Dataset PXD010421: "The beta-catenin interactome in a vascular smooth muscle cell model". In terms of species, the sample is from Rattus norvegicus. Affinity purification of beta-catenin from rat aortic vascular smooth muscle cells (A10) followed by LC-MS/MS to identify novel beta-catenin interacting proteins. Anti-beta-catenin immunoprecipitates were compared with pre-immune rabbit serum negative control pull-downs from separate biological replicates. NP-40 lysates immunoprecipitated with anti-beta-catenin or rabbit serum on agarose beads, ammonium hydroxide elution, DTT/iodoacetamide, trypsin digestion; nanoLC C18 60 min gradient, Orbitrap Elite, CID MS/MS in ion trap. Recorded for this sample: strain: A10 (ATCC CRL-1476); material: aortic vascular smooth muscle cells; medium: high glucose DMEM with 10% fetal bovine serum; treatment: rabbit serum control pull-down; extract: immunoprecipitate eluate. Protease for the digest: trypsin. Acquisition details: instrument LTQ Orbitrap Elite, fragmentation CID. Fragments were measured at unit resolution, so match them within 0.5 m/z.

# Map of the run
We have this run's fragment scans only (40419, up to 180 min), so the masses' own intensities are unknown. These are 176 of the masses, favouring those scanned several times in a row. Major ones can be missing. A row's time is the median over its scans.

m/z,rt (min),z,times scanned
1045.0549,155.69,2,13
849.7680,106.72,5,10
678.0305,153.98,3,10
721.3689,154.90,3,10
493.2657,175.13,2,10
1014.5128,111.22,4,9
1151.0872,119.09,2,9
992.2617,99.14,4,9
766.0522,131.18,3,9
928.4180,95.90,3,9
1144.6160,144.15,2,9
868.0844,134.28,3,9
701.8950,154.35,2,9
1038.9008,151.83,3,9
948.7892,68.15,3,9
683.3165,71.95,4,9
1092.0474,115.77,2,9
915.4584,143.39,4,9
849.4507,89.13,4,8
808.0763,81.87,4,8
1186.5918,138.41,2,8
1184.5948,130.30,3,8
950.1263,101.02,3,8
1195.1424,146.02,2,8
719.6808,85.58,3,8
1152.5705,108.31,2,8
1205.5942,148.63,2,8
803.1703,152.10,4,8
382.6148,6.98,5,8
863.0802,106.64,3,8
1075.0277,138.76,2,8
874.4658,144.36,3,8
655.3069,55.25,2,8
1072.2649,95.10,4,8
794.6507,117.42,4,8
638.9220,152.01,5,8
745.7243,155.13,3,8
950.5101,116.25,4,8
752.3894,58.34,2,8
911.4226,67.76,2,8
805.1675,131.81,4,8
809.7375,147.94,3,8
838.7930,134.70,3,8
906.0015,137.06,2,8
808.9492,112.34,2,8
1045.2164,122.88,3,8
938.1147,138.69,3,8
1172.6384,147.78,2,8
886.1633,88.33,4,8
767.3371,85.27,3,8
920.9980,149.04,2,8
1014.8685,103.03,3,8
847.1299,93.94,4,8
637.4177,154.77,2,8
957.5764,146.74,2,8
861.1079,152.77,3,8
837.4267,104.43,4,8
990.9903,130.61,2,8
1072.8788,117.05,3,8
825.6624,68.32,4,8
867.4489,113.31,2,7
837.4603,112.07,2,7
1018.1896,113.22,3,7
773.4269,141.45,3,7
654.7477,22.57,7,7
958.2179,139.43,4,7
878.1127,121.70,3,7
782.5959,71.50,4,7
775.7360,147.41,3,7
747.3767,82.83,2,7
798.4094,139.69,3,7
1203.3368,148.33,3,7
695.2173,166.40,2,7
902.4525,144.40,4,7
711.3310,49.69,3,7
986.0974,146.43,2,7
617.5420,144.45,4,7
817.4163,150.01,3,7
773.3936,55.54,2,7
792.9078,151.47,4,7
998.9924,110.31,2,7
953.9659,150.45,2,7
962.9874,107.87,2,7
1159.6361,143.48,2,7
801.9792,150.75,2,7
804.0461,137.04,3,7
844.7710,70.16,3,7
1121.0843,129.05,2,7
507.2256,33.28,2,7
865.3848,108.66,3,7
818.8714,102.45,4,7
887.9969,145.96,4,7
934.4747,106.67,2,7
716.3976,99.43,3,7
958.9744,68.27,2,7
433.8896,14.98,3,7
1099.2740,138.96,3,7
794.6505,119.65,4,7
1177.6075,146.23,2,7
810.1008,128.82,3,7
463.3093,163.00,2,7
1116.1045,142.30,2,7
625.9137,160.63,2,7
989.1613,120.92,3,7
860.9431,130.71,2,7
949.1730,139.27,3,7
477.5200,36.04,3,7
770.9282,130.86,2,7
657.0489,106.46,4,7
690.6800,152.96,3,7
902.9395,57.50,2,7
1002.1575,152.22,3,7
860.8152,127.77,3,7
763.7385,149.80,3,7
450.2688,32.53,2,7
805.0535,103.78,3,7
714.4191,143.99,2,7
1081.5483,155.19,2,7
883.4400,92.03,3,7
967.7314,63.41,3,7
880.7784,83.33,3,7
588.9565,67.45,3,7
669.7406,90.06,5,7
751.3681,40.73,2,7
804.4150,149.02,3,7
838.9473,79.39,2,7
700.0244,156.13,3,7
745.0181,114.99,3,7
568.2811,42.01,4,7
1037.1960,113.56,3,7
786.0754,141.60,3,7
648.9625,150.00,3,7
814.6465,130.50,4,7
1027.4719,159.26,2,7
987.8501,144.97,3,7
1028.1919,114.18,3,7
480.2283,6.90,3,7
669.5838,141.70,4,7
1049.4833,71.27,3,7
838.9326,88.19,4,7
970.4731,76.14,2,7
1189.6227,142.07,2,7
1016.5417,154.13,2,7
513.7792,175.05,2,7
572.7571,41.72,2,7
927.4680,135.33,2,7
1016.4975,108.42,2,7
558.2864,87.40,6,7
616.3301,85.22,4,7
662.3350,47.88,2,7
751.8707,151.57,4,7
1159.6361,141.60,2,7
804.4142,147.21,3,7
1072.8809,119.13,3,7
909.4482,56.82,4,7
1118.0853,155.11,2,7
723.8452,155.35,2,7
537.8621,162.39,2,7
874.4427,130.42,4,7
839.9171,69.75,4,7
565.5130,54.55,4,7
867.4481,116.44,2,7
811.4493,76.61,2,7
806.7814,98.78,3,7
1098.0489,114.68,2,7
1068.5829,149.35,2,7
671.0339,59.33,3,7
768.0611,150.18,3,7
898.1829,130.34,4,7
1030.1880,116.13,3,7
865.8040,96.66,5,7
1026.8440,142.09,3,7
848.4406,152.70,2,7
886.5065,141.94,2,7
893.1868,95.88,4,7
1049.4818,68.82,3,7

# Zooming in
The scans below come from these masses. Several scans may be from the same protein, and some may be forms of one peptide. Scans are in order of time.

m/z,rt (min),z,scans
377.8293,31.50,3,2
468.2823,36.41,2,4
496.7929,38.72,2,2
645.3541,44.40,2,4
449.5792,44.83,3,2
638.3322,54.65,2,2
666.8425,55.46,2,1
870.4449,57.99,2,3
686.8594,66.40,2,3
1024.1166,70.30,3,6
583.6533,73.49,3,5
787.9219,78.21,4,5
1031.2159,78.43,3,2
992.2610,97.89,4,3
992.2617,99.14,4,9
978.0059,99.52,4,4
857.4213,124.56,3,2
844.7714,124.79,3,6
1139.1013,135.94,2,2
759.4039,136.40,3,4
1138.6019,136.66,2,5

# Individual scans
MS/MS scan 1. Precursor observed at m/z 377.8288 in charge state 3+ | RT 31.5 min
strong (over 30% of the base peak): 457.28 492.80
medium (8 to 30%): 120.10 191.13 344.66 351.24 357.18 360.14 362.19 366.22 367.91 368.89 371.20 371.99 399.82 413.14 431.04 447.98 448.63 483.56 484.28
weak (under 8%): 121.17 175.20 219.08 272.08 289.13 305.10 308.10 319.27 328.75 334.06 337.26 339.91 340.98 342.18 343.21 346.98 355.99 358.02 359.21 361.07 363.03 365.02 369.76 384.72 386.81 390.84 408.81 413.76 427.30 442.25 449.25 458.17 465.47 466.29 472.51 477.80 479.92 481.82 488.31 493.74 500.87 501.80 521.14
Proposed sequence: unknown

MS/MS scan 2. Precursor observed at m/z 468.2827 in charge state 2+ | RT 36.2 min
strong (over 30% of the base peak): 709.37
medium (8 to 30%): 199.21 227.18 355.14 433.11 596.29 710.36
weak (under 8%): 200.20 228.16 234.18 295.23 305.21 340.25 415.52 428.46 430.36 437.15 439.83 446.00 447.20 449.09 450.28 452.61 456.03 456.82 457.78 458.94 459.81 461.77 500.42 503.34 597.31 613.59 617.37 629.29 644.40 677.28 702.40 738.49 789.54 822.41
Proposed sequence: LIYIAQSK (probable, 85%); LIIYAQSK (unlikely, 10%)
These differ by one swap of neighbours.
Source protein: Transient receptor potential cation channel subfamily M member 8 (Trpm8, Q8R455)
What each peak is (first sequence):
199.21  a2
227.18  b2
355.14  y6(2+)
433.11  y4
709.37  y6
710.36  y6+i
822.41  y7

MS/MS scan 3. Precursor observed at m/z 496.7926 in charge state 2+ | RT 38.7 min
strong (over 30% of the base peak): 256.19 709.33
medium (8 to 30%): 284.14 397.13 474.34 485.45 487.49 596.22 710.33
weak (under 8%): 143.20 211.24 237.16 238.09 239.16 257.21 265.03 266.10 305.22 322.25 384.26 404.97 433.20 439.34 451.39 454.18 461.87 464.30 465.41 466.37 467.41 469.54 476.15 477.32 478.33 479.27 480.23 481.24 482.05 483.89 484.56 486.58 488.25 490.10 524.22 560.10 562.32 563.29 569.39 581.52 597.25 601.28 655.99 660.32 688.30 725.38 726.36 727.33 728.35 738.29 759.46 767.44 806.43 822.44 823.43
Relative to scan 2, the neutral mass is about 57.02 Da heavier. The peaks in common include scan 2's y4, y6 and y7. Moved by the same mass: scan 2's b2 to 284.14.
Proposed sequence: [+57.0215]-LIYIAQSK (likely, 75%); [+57.0215]-LIIYAQSK (unlikely, 5%)
These differ by one swap of neighbours.
Source protein: Transient receptor potential cation channel subfamily M member 8 (Trpm8, Q8R455), if the peptide is right
What each peak is (first sequence):
143.20  a1
256.19  a2
284.14  b2
433.20  y4
487.49  prec-18(2+)
709.33  y6
710.33  y6+i
759.46  b6
822.44  y7
823.43  y7+i

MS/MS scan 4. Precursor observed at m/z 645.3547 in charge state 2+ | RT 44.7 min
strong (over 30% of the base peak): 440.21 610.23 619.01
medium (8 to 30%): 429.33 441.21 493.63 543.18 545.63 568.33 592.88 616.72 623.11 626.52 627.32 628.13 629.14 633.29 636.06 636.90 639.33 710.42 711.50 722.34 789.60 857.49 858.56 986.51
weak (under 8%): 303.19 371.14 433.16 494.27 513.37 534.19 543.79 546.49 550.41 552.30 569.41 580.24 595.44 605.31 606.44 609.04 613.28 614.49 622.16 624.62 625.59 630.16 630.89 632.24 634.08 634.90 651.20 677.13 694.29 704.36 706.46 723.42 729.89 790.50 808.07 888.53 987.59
Proposed sequence: GFVEFAAKPPAR (confident, 99%)
Source protein: Paraspeckle component 1 (Pspc1, Q4KLH4)
What each peak is:
429.33  y8(2+)
433.16  b4
440.21  y4
441.21  y4+i
550.41  y5-18
552.30  a5
568.33  y5
569.41  y5+i
580.24  b5
616.72  y11(2+)
633.29  b6-18
639.33  y6
651.20  b6
694.29  a7
704.36  b7-18
710.42  y7
711.50  y7+i
722.34  b7
723.42  b7+i
857.49  y8
858.56  y8+i
986.51  y9

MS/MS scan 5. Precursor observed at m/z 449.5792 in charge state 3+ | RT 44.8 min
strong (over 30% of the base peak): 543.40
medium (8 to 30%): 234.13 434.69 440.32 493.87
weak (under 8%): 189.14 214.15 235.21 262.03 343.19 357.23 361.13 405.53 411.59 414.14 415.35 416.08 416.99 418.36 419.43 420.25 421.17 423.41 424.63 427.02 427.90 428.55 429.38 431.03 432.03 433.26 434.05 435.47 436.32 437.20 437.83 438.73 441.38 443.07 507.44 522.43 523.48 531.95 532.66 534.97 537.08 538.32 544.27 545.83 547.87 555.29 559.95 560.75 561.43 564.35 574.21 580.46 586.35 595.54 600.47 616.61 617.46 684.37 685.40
Proposed sequence: [+57.0215]-GFVEFAAKPPAR (likely, 70%)
Source protein: Paraspeckle component 1 (Pspc1, Q4KLH4), if the peptide is right
What each peak is:
234.13  a2
262.03  b2
361.13  b3
429.38  y8(2+)
440.32  y4
441.38  y4+i
493.87  y9(2+) or b9-18(2+)
543.40  y10(2+)

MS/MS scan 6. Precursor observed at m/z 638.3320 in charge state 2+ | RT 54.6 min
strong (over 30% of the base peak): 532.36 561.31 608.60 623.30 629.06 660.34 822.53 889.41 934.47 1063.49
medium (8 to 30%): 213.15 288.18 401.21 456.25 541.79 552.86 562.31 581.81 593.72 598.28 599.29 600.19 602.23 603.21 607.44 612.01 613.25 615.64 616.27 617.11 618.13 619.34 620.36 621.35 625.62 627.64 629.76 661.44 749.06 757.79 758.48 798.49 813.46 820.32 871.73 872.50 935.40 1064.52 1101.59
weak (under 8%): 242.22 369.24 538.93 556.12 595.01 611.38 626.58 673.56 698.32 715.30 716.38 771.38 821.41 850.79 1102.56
Proposed sequence: LVENC[+57.0215]VC[+57.0215]LLR (confident, 99%)
Source protein: Catenin delta 1 (Ctnnd1, A0ABK0LIE1)
What each peak is:
213.15  b2
288.18  y2
401.21  y3
456.25  b4
532.36  y8(2+)
561.31  y4
562.31  y4+i
581.81  y9(2+)
598.28  b5-18
616.27  b5
629.06  prec-18(2+)
660.34  y5
661.44  y5+i
698.32  b6-17
715.30  b6
820.32  y6
821.41  y6+i
934.47  y7
935.40  y7+i
1063.49  y8
1064.52  y8+i
1101.59  b9
1102.56  b9+i

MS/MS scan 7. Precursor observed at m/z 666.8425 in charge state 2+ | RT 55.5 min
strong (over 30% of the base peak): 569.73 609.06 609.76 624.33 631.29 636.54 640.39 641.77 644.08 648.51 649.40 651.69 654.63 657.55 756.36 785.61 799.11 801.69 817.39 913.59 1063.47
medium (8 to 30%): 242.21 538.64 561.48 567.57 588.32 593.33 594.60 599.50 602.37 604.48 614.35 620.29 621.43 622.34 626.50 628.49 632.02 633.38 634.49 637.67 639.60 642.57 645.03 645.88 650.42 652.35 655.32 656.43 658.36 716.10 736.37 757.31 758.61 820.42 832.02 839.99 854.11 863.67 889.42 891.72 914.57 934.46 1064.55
Proposed sequence: [+57.0215]-LVENC[+57.0215]VC[+57.0215]LLR (unlikely, 25%)
Source protein: Catenin delta 1 (Ctnnd1, A0ABK0LIE1), if the peptide is right
What each peak is:
242.21  a2
561.48  y4
655.32  b5-18
657.55  prec-18(2+)
820.42  y6
934.46  y7
1063.47  y8
1064.55  y8+i

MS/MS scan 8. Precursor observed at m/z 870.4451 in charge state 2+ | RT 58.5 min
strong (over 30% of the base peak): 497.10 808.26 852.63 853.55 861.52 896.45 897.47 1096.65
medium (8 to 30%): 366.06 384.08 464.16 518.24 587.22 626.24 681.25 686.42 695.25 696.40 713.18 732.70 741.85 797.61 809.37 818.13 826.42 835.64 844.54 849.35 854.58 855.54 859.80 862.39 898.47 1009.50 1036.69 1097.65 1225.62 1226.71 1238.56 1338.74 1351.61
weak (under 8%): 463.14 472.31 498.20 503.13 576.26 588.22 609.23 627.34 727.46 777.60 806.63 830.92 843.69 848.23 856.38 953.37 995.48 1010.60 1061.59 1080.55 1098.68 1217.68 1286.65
Proposed sequence: E[+57.0215]TNLESLPLVDTHSK (likely, 70%); [+57.0215]-ETNLESLPLVDTHSK (unlikely, 15%)
Same sequence; the site is what is uncertain.
Source protein: Vimentin (Vim, P31000), if the peptide is right
What each peak is (first sequence):
384.08  b3-18
472.31  y4
497.10  b4-18
587.22  y5
588.22  y5+i
626.24  b5-18
686.42  y6
777.60  y14(2+)
797.61  b14(2+)
826.42  b7-18
861.52  prec-18(2+)
896.45  y8
897.47  y8+i
1009.50  y9
1010.60  y9+i
1096.65  y10
1097.65  y10+i
1225.62  y11
1226.71  y11+i
1338.74  y12
1351.61  b12-18

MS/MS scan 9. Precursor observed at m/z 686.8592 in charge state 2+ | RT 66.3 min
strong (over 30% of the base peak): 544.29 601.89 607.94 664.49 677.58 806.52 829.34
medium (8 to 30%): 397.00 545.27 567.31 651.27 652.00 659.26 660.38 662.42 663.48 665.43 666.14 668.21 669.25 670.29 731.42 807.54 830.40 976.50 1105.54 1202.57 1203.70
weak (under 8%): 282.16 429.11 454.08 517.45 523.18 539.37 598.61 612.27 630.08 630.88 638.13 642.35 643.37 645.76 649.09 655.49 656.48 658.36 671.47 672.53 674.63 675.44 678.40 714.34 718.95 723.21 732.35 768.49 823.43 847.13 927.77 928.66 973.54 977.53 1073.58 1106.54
Proposed sequence: [+57.0215]-IPEGLFDPSNVK (probable, 90%)
Source protein: Actin-like protein 6A (Actl6a, Q4KM87)
What each peak is:
454.08  b4
539.37  a5
544.29  y5
545.27  y5+i
567.31  b5
601.89  y11(2+)
642.35  y6-17
659.26  y6
677.58  prec-18(2+)
714.34  b6
806.52  y7
807.54  y7+i
829.34  b7
830.40  b7+i
976.50  y9
977.53  y9+i
1105.54  y10
1106.54  y10+i
1202.57  y11
1203.70  y11+i

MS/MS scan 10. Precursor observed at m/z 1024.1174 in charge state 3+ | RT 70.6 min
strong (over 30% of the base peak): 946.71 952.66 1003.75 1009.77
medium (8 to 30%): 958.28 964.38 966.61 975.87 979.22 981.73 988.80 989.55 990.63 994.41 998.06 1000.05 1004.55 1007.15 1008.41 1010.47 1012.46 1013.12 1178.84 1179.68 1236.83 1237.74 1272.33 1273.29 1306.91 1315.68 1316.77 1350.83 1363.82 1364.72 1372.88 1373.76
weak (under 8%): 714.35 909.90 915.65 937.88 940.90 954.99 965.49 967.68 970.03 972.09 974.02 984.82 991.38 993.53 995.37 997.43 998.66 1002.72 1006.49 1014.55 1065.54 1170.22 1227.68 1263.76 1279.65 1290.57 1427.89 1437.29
Proposed sequence: no reliable match

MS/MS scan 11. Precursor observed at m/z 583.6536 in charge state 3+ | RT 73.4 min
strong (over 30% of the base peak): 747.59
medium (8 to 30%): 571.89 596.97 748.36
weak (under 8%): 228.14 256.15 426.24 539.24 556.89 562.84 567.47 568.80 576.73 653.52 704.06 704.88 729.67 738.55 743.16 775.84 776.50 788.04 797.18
Proposed sequence: VVKAASGALRNLAVDAR + a calcium ion in place of two protons (+37.947 Da) (site open) (possible, 40%)
Source protein: Catenin delta 1 (Ctnnd1, A0ABK0LIE1), if the peptide is right
What each peak is:
228.14  y2-18
568.80  y10(2+)
596.97  y11(2+)
788.04  b16(2+)

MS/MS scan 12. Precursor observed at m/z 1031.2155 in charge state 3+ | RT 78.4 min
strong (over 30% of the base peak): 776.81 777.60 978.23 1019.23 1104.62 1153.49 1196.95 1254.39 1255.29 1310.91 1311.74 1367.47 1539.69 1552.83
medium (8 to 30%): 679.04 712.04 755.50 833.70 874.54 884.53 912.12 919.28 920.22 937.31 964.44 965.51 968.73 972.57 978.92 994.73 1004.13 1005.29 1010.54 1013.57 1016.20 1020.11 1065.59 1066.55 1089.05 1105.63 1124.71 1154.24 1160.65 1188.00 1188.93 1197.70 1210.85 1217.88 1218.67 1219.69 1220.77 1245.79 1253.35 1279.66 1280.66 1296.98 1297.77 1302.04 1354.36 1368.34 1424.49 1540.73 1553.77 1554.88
Proposed sequence: STGLILDSGATHTTAIPVHDGYVLQQGIVK (confident, 99%)
Source protein: Actin-like protein 6A (Actl6a, Q4KM87)
What each peak is:
776.81  y14(2+)
833.70  y15(2+)
884.53  y8
912.12  y26(3+) or b27(3+)
937.31  b19(2+)
968.73  y28(3+)
994.73  b20(2+)
1089.05  y20(2+)
1104.62  y10
1105.63  y10+i
1124.71  y21(2+)
1153.49  b12 or y22(2+)
1196.95  y23(2+)
1210.85  b24(2+)
1219.69  y11
1220.77  y11+i
1254.39  y24(2+) or b13
1310.91  y25(2+)
1367.47  y26(2+) or b27(2+)
1539.69  b16
1540.73  b16+i
1552.83  y14
1553.77  y14+i

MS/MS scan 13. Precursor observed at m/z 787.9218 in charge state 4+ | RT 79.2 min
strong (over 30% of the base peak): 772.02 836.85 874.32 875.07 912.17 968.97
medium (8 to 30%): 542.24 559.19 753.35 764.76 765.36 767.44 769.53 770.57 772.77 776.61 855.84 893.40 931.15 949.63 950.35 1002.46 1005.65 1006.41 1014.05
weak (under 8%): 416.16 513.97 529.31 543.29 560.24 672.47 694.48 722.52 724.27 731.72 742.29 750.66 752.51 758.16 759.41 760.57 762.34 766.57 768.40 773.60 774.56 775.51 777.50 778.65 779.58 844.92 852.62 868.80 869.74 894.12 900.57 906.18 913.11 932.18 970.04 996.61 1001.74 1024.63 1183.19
Proposed sequence: [+57.0215]-STGLILDSGATHTTAIPVHDGYVLQQGIVK (possible, 50%); STGLILDSGATH[+57.0215]TTAIPVHDGYVLQQGIVK (unlikely, 10%)
Same sequence; the site is what is uncertain.
Source protein: Actin-like protein 6A (Actl6a, Q4KM87), if the peptide is right
What each peak is (first sequence):
529.31  b5
672.47  y6
767.44  y7-18
768.40  y7-18+i
769.53  y22(3+)
836.85  y24(3+)
874.32  y25(3+)
912.17  y26(3+) or b26(3+)
931.15  b27(3+)
949.63  y27(3+)
968.97  y28(3+) or b28(3+)
1002.46  y29(3+)
1014.05  b20-18(2+)

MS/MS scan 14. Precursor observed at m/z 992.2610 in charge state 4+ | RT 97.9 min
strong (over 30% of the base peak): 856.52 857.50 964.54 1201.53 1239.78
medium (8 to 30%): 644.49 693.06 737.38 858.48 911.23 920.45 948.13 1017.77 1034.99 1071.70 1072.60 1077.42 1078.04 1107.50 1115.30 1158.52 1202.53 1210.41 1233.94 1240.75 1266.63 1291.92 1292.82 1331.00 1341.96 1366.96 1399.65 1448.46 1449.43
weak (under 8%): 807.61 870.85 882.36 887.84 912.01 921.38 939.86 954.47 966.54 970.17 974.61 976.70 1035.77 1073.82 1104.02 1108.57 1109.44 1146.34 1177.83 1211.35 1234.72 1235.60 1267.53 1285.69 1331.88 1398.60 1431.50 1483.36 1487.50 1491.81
Proposed sequence: LHDEEIQELQAQIQEQH[+57.0215]VQIDVDVSKPDLTAALR (possible, 55%); LHDEEIQELQAQIQE[+57.0215]QHVQIDVDVSKPDLTAALR (unlikely, 15%)
Same sequence; the site is what is uncertain.
Source protein: Vimentin (Vim, P31000), if the peptide is right
What each peak is (first sequence):
644.49  y6
693.06  y13(2+)
737.38  b6
856.52  y8
857.50  y8+i
920.45  y17(2+)
1017.77  y18(2+)
1071.70  y10
1072.60  y10+i
1077.42  y28(3+)
1107.50  b9
1108.57  b9+i
1115.30  y29(3+)
1177.83  b19(2+)
1210.41  y21(2+)
1235.60  b10
1239.78  y32(3+)
1266.63  y22(2+)
1285.69  y12
1291.92  b21(2+)
1331.00  y23(2+)
1448.46  b24(2+)
1491.81  b25(2+)

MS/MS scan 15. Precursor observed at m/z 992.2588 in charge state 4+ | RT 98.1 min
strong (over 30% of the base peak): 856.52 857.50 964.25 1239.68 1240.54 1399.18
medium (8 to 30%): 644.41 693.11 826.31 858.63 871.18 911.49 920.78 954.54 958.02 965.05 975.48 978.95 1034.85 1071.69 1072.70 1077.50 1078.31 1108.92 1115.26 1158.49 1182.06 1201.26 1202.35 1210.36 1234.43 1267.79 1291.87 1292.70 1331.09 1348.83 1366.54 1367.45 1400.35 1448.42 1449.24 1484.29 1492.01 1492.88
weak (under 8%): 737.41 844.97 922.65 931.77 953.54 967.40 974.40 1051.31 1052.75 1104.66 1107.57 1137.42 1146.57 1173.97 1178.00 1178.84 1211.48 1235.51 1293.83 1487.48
Proposed sequence: LHDEEIQELQAQIQEQH[+57.0215]VQIDVDVSKPDLTAALR (unlikely, 25%); LHDEEIQELQAQIQE[+57.0215]QHVQIDVDVSKPDLTAALR (unlikely, 20%); [+57.0215]-LHDEEIQELQAQIQEQHVQIDVDVSKPDLTAALR (unlikely, 10%); LH[+57.0215]DEEIQELQAQIQEQHVQIDVDVSKPDLTAALR (unlikely, 10%)
Same sequence; the site is what is uncertain.
Source protein: Vimentin (Vim, P31000), if the peptide is right
What each peak is (first sequence):
644.41  y6
693.11  y13(2+)
737.41  b6
844.97  y22(3+)
856.52  y8
857.50  y8+i
871.18  y16(2+)
911.49  y24(3+) or y17-18(2+)
920.78  y17(2+)
1034.85  y27(3+)
1071.69  y10
1072.70  y10+i
1077.50  y28(3+)
1104.66  b18-18(2+)
1107.57  b9
1115.26  y29(3+)
1201.26  y31(3+) or y21-18(2+)
1210.36  y21(2+)
1234.43  b20(2+)
1239.68  y32(3+)
1267.79  y12-18
1291.87  b21(2+)
1331.09  y23(2+)
1366.54  y24(2+)
1448.42  b24(2+)
1492.01  b25(2+)

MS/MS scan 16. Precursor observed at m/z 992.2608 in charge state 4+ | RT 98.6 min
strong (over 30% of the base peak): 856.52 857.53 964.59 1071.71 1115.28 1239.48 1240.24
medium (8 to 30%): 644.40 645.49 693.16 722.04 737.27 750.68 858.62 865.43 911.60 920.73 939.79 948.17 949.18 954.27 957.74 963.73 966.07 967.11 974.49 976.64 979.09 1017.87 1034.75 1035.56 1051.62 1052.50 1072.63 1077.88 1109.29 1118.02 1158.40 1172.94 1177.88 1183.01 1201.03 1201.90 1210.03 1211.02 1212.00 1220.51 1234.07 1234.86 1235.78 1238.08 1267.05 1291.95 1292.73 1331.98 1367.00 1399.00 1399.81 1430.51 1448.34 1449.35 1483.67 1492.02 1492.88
Proposed sequence: LHDEEIQELQAQIQEQH[+57.0215]VQIDVDVSKPDLTAALR (unlikely, 30%); LHDEEIQE[+57.0215]LQAQIQEQHVQIDVDVSKPDLTAALR (unlikely, 15%); LHDEEIQELQAQIQEQHVQID[+57.0215]VDVSKPDLTAALR (unlikely, 5%); LHDEEIQELQAQIQE[+57.0215]QHVQIDVDVSKPDLTAALR (unlikely, 5%)
Same sequence; the site is what is uncertain.
Source protein: Vimentin (Vim, P31000), if the peptide is right
What each peak is (first sequence):
644.40  y6
737.27  b6
856.52  y8
857.53  y8+i
865.43  b7
920.73  y17(2+)
967.11  b16(2+)
1017.87  y18(2+)
1071.71  y10
1072.63  y10+i
1115.28  y29(3+)
1177.88  b19(2+)
1210.03  y21(2+)
1234.07  b20(2+)
1239.48  y32(3+)
1267.05  y22(2+)
1291.95  b21(2+)
1399.00  b23(2+)
1430.51  y25(2+)
1448.34  b24(2+)
1492.02  b25(2+)

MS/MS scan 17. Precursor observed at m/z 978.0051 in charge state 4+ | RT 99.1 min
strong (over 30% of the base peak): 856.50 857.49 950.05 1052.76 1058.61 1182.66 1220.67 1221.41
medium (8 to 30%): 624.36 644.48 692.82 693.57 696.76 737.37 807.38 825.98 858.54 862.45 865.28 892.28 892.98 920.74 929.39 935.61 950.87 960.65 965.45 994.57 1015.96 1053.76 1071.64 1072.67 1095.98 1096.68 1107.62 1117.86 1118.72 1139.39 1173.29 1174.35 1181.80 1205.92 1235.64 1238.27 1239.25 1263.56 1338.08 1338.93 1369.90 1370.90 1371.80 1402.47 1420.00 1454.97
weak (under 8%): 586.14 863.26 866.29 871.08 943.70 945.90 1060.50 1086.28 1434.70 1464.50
Proposed sequence: LHDEEIQELQAQIQEQHVQIDVDVSKPDLTAALR (confident, 99%)
Source protein: Vimentin (Vim, P31000)
What each peak is:
586.14  y11(2+)
624.36  b5
644.48  y6
737.37  b6
825.98  y22(3+)
856.50  y8
857.49  y8+i
865.28  b7
866.29  b7+i
871.08  y16(2+)
920.74  y17(2+)
994.57  b8
1058.61  y28(3+)
1071.64  y10
1107.62  b9
1117.86  y20(2+)
1181.80  y21(2+)
1205.92  b20(2+)
1220.67  y32(3+)
1235.64  b10
1238.27  y22(2+)
1263.56  b21(2+)
1338.08  y24(2+)
1420.00  b24(2+)
1434.70  b12

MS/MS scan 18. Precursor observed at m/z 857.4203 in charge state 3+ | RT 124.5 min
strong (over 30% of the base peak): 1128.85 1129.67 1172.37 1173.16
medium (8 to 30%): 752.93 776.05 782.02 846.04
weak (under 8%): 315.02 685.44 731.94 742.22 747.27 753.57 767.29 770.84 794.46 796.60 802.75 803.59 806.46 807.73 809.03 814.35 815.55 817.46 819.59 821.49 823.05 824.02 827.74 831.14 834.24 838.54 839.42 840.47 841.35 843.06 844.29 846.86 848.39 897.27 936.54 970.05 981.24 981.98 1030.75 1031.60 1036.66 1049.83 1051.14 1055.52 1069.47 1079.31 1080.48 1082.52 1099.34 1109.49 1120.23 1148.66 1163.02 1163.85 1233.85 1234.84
Proposed sequence: NLSPVVSNELLEQAFSQFGPVEK and a calcium ion in place of two protons (+37.947 Da), position not fixed by the fragments (possible, 40%)
Source protein: Paraspeckle component 1 (Pspc1, Q4KLH4), if the peptide is right
What each peak is:
840.47  b15(2+)
981.24  y17(2+)
1030.75  y18(2+)
1080.48  y19(2+)
1128.85  y20(2+)
1163.02  y21-18(2+)
1172.37  y21(2+)

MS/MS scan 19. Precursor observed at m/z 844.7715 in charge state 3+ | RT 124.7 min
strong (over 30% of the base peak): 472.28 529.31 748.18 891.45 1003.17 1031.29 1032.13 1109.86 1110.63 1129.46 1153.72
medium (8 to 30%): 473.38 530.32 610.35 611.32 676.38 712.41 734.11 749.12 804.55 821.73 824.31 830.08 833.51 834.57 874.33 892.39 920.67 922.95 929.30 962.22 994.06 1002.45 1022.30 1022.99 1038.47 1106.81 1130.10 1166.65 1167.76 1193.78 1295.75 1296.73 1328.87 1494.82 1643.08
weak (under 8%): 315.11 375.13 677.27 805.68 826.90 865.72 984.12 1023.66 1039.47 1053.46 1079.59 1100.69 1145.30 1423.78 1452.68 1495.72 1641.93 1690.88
Proposed sequence: NLSPVVSNELLEQAFSQFGPVEK (confident, 99%)
Source protein: Paraspeckle component 1 (Pspc1, Q4KLH4)
What each peak is:
315.11  b3
375.13  y3
472.28  y4
473.38  y4+i
529.31  y5
530.32  y5+i
610.35  b6
676.38  y6
677.27  y6+i
712.41  b13(2+)
748.18  b14(2+)
804.55  y7
805.68  y7+i
821.73  b15(2+)
891.45  y8
892.39  y8+i
929.30  b17(2+)
962.22  y17(2+)
1002.45  b18(2+) or y18-18(2+)
1022.30  b19-18(2+)
1031.29  b19(2+)
1038.47  y9
1039.47  y9+i
1053.46  b10
1079.59  b20(2+)
1100.69  y20-18(2+)
1109.86  y20(2+)
1129.46  b21(2+)
1166.65  b11
1167.76  b11+i
1193.78  b22(2+)
1295.75  b12
1423.78  b13
1494.82  b14
1495.72  b14+i
1641.93  b15
1643.08  b15+i

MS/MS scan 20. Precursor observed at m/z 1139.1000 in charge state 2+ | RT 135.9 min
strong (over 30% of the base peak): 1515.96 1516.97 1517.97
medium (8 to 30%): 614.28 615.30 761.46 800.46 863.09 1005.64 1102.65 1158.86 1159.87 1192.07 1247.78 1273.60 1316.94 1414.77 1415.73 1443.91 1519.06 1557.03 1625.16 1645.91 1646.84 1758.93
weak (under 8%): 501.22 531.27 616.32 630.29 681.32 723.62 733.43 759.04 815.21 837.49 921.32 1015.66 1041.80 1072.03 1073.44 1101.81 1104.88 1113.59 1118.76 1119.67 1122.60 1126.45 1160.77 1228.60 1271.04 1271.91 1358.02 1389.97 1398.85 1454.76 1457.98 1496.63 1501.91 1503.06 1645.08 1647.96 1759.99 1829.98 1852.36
Proposed sequence: EGFNALEPFLPILISN[+0.9840]YNPK (unlikely, 30%); EGFNALEPFLPILISNYN[+0.9840]PK (unlikely, 25%)
Same sequence; the site is what is uncertain.
Source protein: Small ribosomal subunit protein mS29 (Dap3, A0A0G2K264), if the peptide is right
What each peak is (first sequence):
501.22  b5-18
614.28  b6-18
615.30  b6-17
723.62  y6
733.43  a7
759.04  y13(2+)
761.46  b7
1005.64  b9
1101.81  b10-17
1118.76  b10
1119.67  b10+i
1159.87  y10
1160.77  y10+i
1516.97  y13
1517.97  y13+i
1625.16  b15-17
1645.91  y14
1646.84  y14+i
1758.93  y15
1759.99  y15+i
1829.98  y16

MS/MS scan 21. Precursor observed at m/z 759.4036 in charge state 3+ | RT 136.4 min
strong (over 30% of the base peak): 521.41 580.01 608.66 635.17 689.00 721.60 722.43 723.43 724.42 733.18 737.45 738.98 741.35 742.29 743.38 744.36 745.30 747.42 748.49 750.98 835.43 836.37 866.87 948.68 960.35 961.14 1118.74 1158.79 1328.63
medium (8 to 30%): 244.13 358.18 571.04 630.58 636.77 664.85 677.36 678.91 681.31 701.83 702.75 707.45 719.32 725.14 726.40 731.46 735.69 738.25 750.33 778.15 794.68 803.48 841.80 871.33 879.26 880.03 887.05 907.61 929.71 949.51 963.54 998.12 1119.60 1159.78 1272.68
Proposed sequence: EGFNALEPFLPILISNYNPK (confident, 99%)
Source protein: Small ribosomal subunit protein mS29 (Dap3, A0A0G2K264)
What each peak is:
244.13  y2
358.18  y3
521.41  y4
571.04  y10-18(2+)
580.01  y10(2+)
608.66  b11(2+)
635.17  y5
636.77  y11(2+)
664.85  b12(2+)
721.60  b13(2+)
722.43  y6
723.43  y6+i
778.15  b14(2+)
835.43  y7
836.37  y7+i
948.68  y8
949.51  y8+i
960.35  b17(2+)
1118.74  b10
1119.60  b10+i
1158.79  y10
1159.78  y10+i
1328.63  b12

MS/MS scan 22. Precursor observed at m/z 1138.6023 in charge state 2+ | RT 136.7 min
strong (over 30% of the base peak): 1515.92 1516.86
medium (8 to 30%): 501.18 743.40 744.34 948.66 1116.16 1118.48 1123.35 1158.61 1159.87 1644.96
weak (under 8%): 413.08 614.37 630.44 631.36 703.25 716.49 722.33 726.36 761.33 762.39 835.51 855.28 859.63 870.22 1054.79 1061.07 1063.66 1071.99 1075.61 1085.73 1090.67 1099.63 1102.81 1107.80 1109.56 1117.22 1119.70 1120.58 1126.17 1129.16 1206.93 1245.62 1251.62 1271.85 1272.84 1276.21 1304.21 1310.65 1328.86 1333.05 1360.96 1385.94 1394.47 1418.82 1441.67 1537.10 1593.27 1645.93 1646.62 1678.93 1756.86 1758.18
Same neutral mass as scan 21, in a different charge state and at about the same time. Shared peaks include that scan's b10, b12, y6, y7, y8 and y10.
Proposed sequence: EGFNALEPFLPILISNYNPK (probable, 90%)
Source protein: Small ribosomal subunit protein mS29 (Dap3, A0A0G2K264)
What each peak is:
501.18  b5-18
614.37  b6-18
722.33  y6
743.40  b7-18
761.33  b7
762.39  b7+i
835.51  y7
948.66  y8
1090.67  a10
1118.48  b10
1158.61  y10
1271.85  y11
1272.84  y11+i
1310.65  b12-18
1328.86  b12
1418.82  y12
1441.67  b13
1515.92  y13
1516.86  y13+i
1644.96  y14
1645.93  y14+i
1758.18  y15

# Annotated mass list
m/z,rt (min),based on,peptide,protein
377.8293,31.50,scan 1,not assigned,-
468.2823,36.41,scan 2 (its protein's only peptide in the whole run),LIYIAQSK,Trpm8 (rests on one peptide)
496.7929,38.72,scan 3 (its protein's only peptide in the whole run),[+57.0215]-LIYIAQSK (uncertain),"Trpm8, if the peptide is right (rests on one peptide)"
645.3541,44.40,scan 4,GFVEFAAKPPAR,Pspc1
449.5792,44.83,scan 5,[+57.0215]-GFVEFAAKPPAR (uncertain),"Pspc1, if the peptide is right"
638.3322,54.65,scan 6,LVENC[+57.0215]VC[+57.0215]LLR,Ctnnd1
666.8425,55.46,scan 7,[+57.0215]-LVENC[+57.0215]VC[+57.0215]LLR (only a guess),"Ctnnd1, if the peptide is right"
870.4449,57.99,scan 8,E[+57.0215]TNLESLPLVDTHSK (uncertain),"Vim, if the peptide is right"
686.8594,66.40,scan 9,[+57.0215]-IPEGLFDPSNVK,Actl6a
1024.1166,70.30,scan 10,not assigned,-
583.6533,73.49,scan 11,"VVKAASGALRNLAVDAR, carrying a calcium ion in place of two protons (+37.947 Da) at an undetermined site (only a guess)","Ctnnd1, if the peptide is right"
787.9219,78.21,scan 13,[+57.0215]-STGLILDSGATHTTAIPVHDGYVLQQGIVK (uncertain),"Actl6a, if the peptide is right"
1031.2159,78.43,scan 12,STGLILDSGATHTTAIPVHDGYVLQQGIVK,Actl6a
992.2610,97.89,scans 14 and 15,LHDEEIQELQAQIQEQH[+57.0215]VQIDVDVSKPDLTAALR (uncertain),"Vim, if the peptide is right"
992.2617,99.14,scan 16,LHDEEIQELQAQIQEQH[+57.0215]VQIDVDVSKPDLTAALR (only a guess),"Vim, if the peptide is right"
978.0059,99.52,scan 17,LHDEEIQELQAQIQEQHVQIDVDVSKPDLTAALR,Vim
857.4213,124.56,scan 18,NLSPVVSNELLEQAFSQFGPVEK with a calcium ion in place of two protons (+37.947 Da); the site is not settled (only a guess),"Pspc1, if the peptide is right"
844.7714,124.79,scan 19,NLSPVVSNELLEQAFSQFGPVEK,Pspc1
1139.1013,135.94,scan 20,EGFNALEPFLPILISN[+0.9840]YNPK (only a guess),"Dap3, if the peptide is right"
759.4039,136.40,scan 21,EGFNALEPFLPILISNYNPK,Dap3
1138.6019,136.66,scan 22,EGFNALEPFLPILISNYNPK,Dap3

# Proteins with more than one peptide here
- Scans 4 and 19: 2 peptides of Paraspeckle component 1 (Pspc1, Q4KLH4). These scans cover residues 161-183 and 198-209 of its 522 residues. Scans 5 and 18 may belong here too.
- Scans 9 and 12: 2 peptides of Actin-like protein 6A (Actl6a, Q4KM87). These scans cover residues 165-194 and 304-315 of its 429 residues. Scan 13 may belong here too.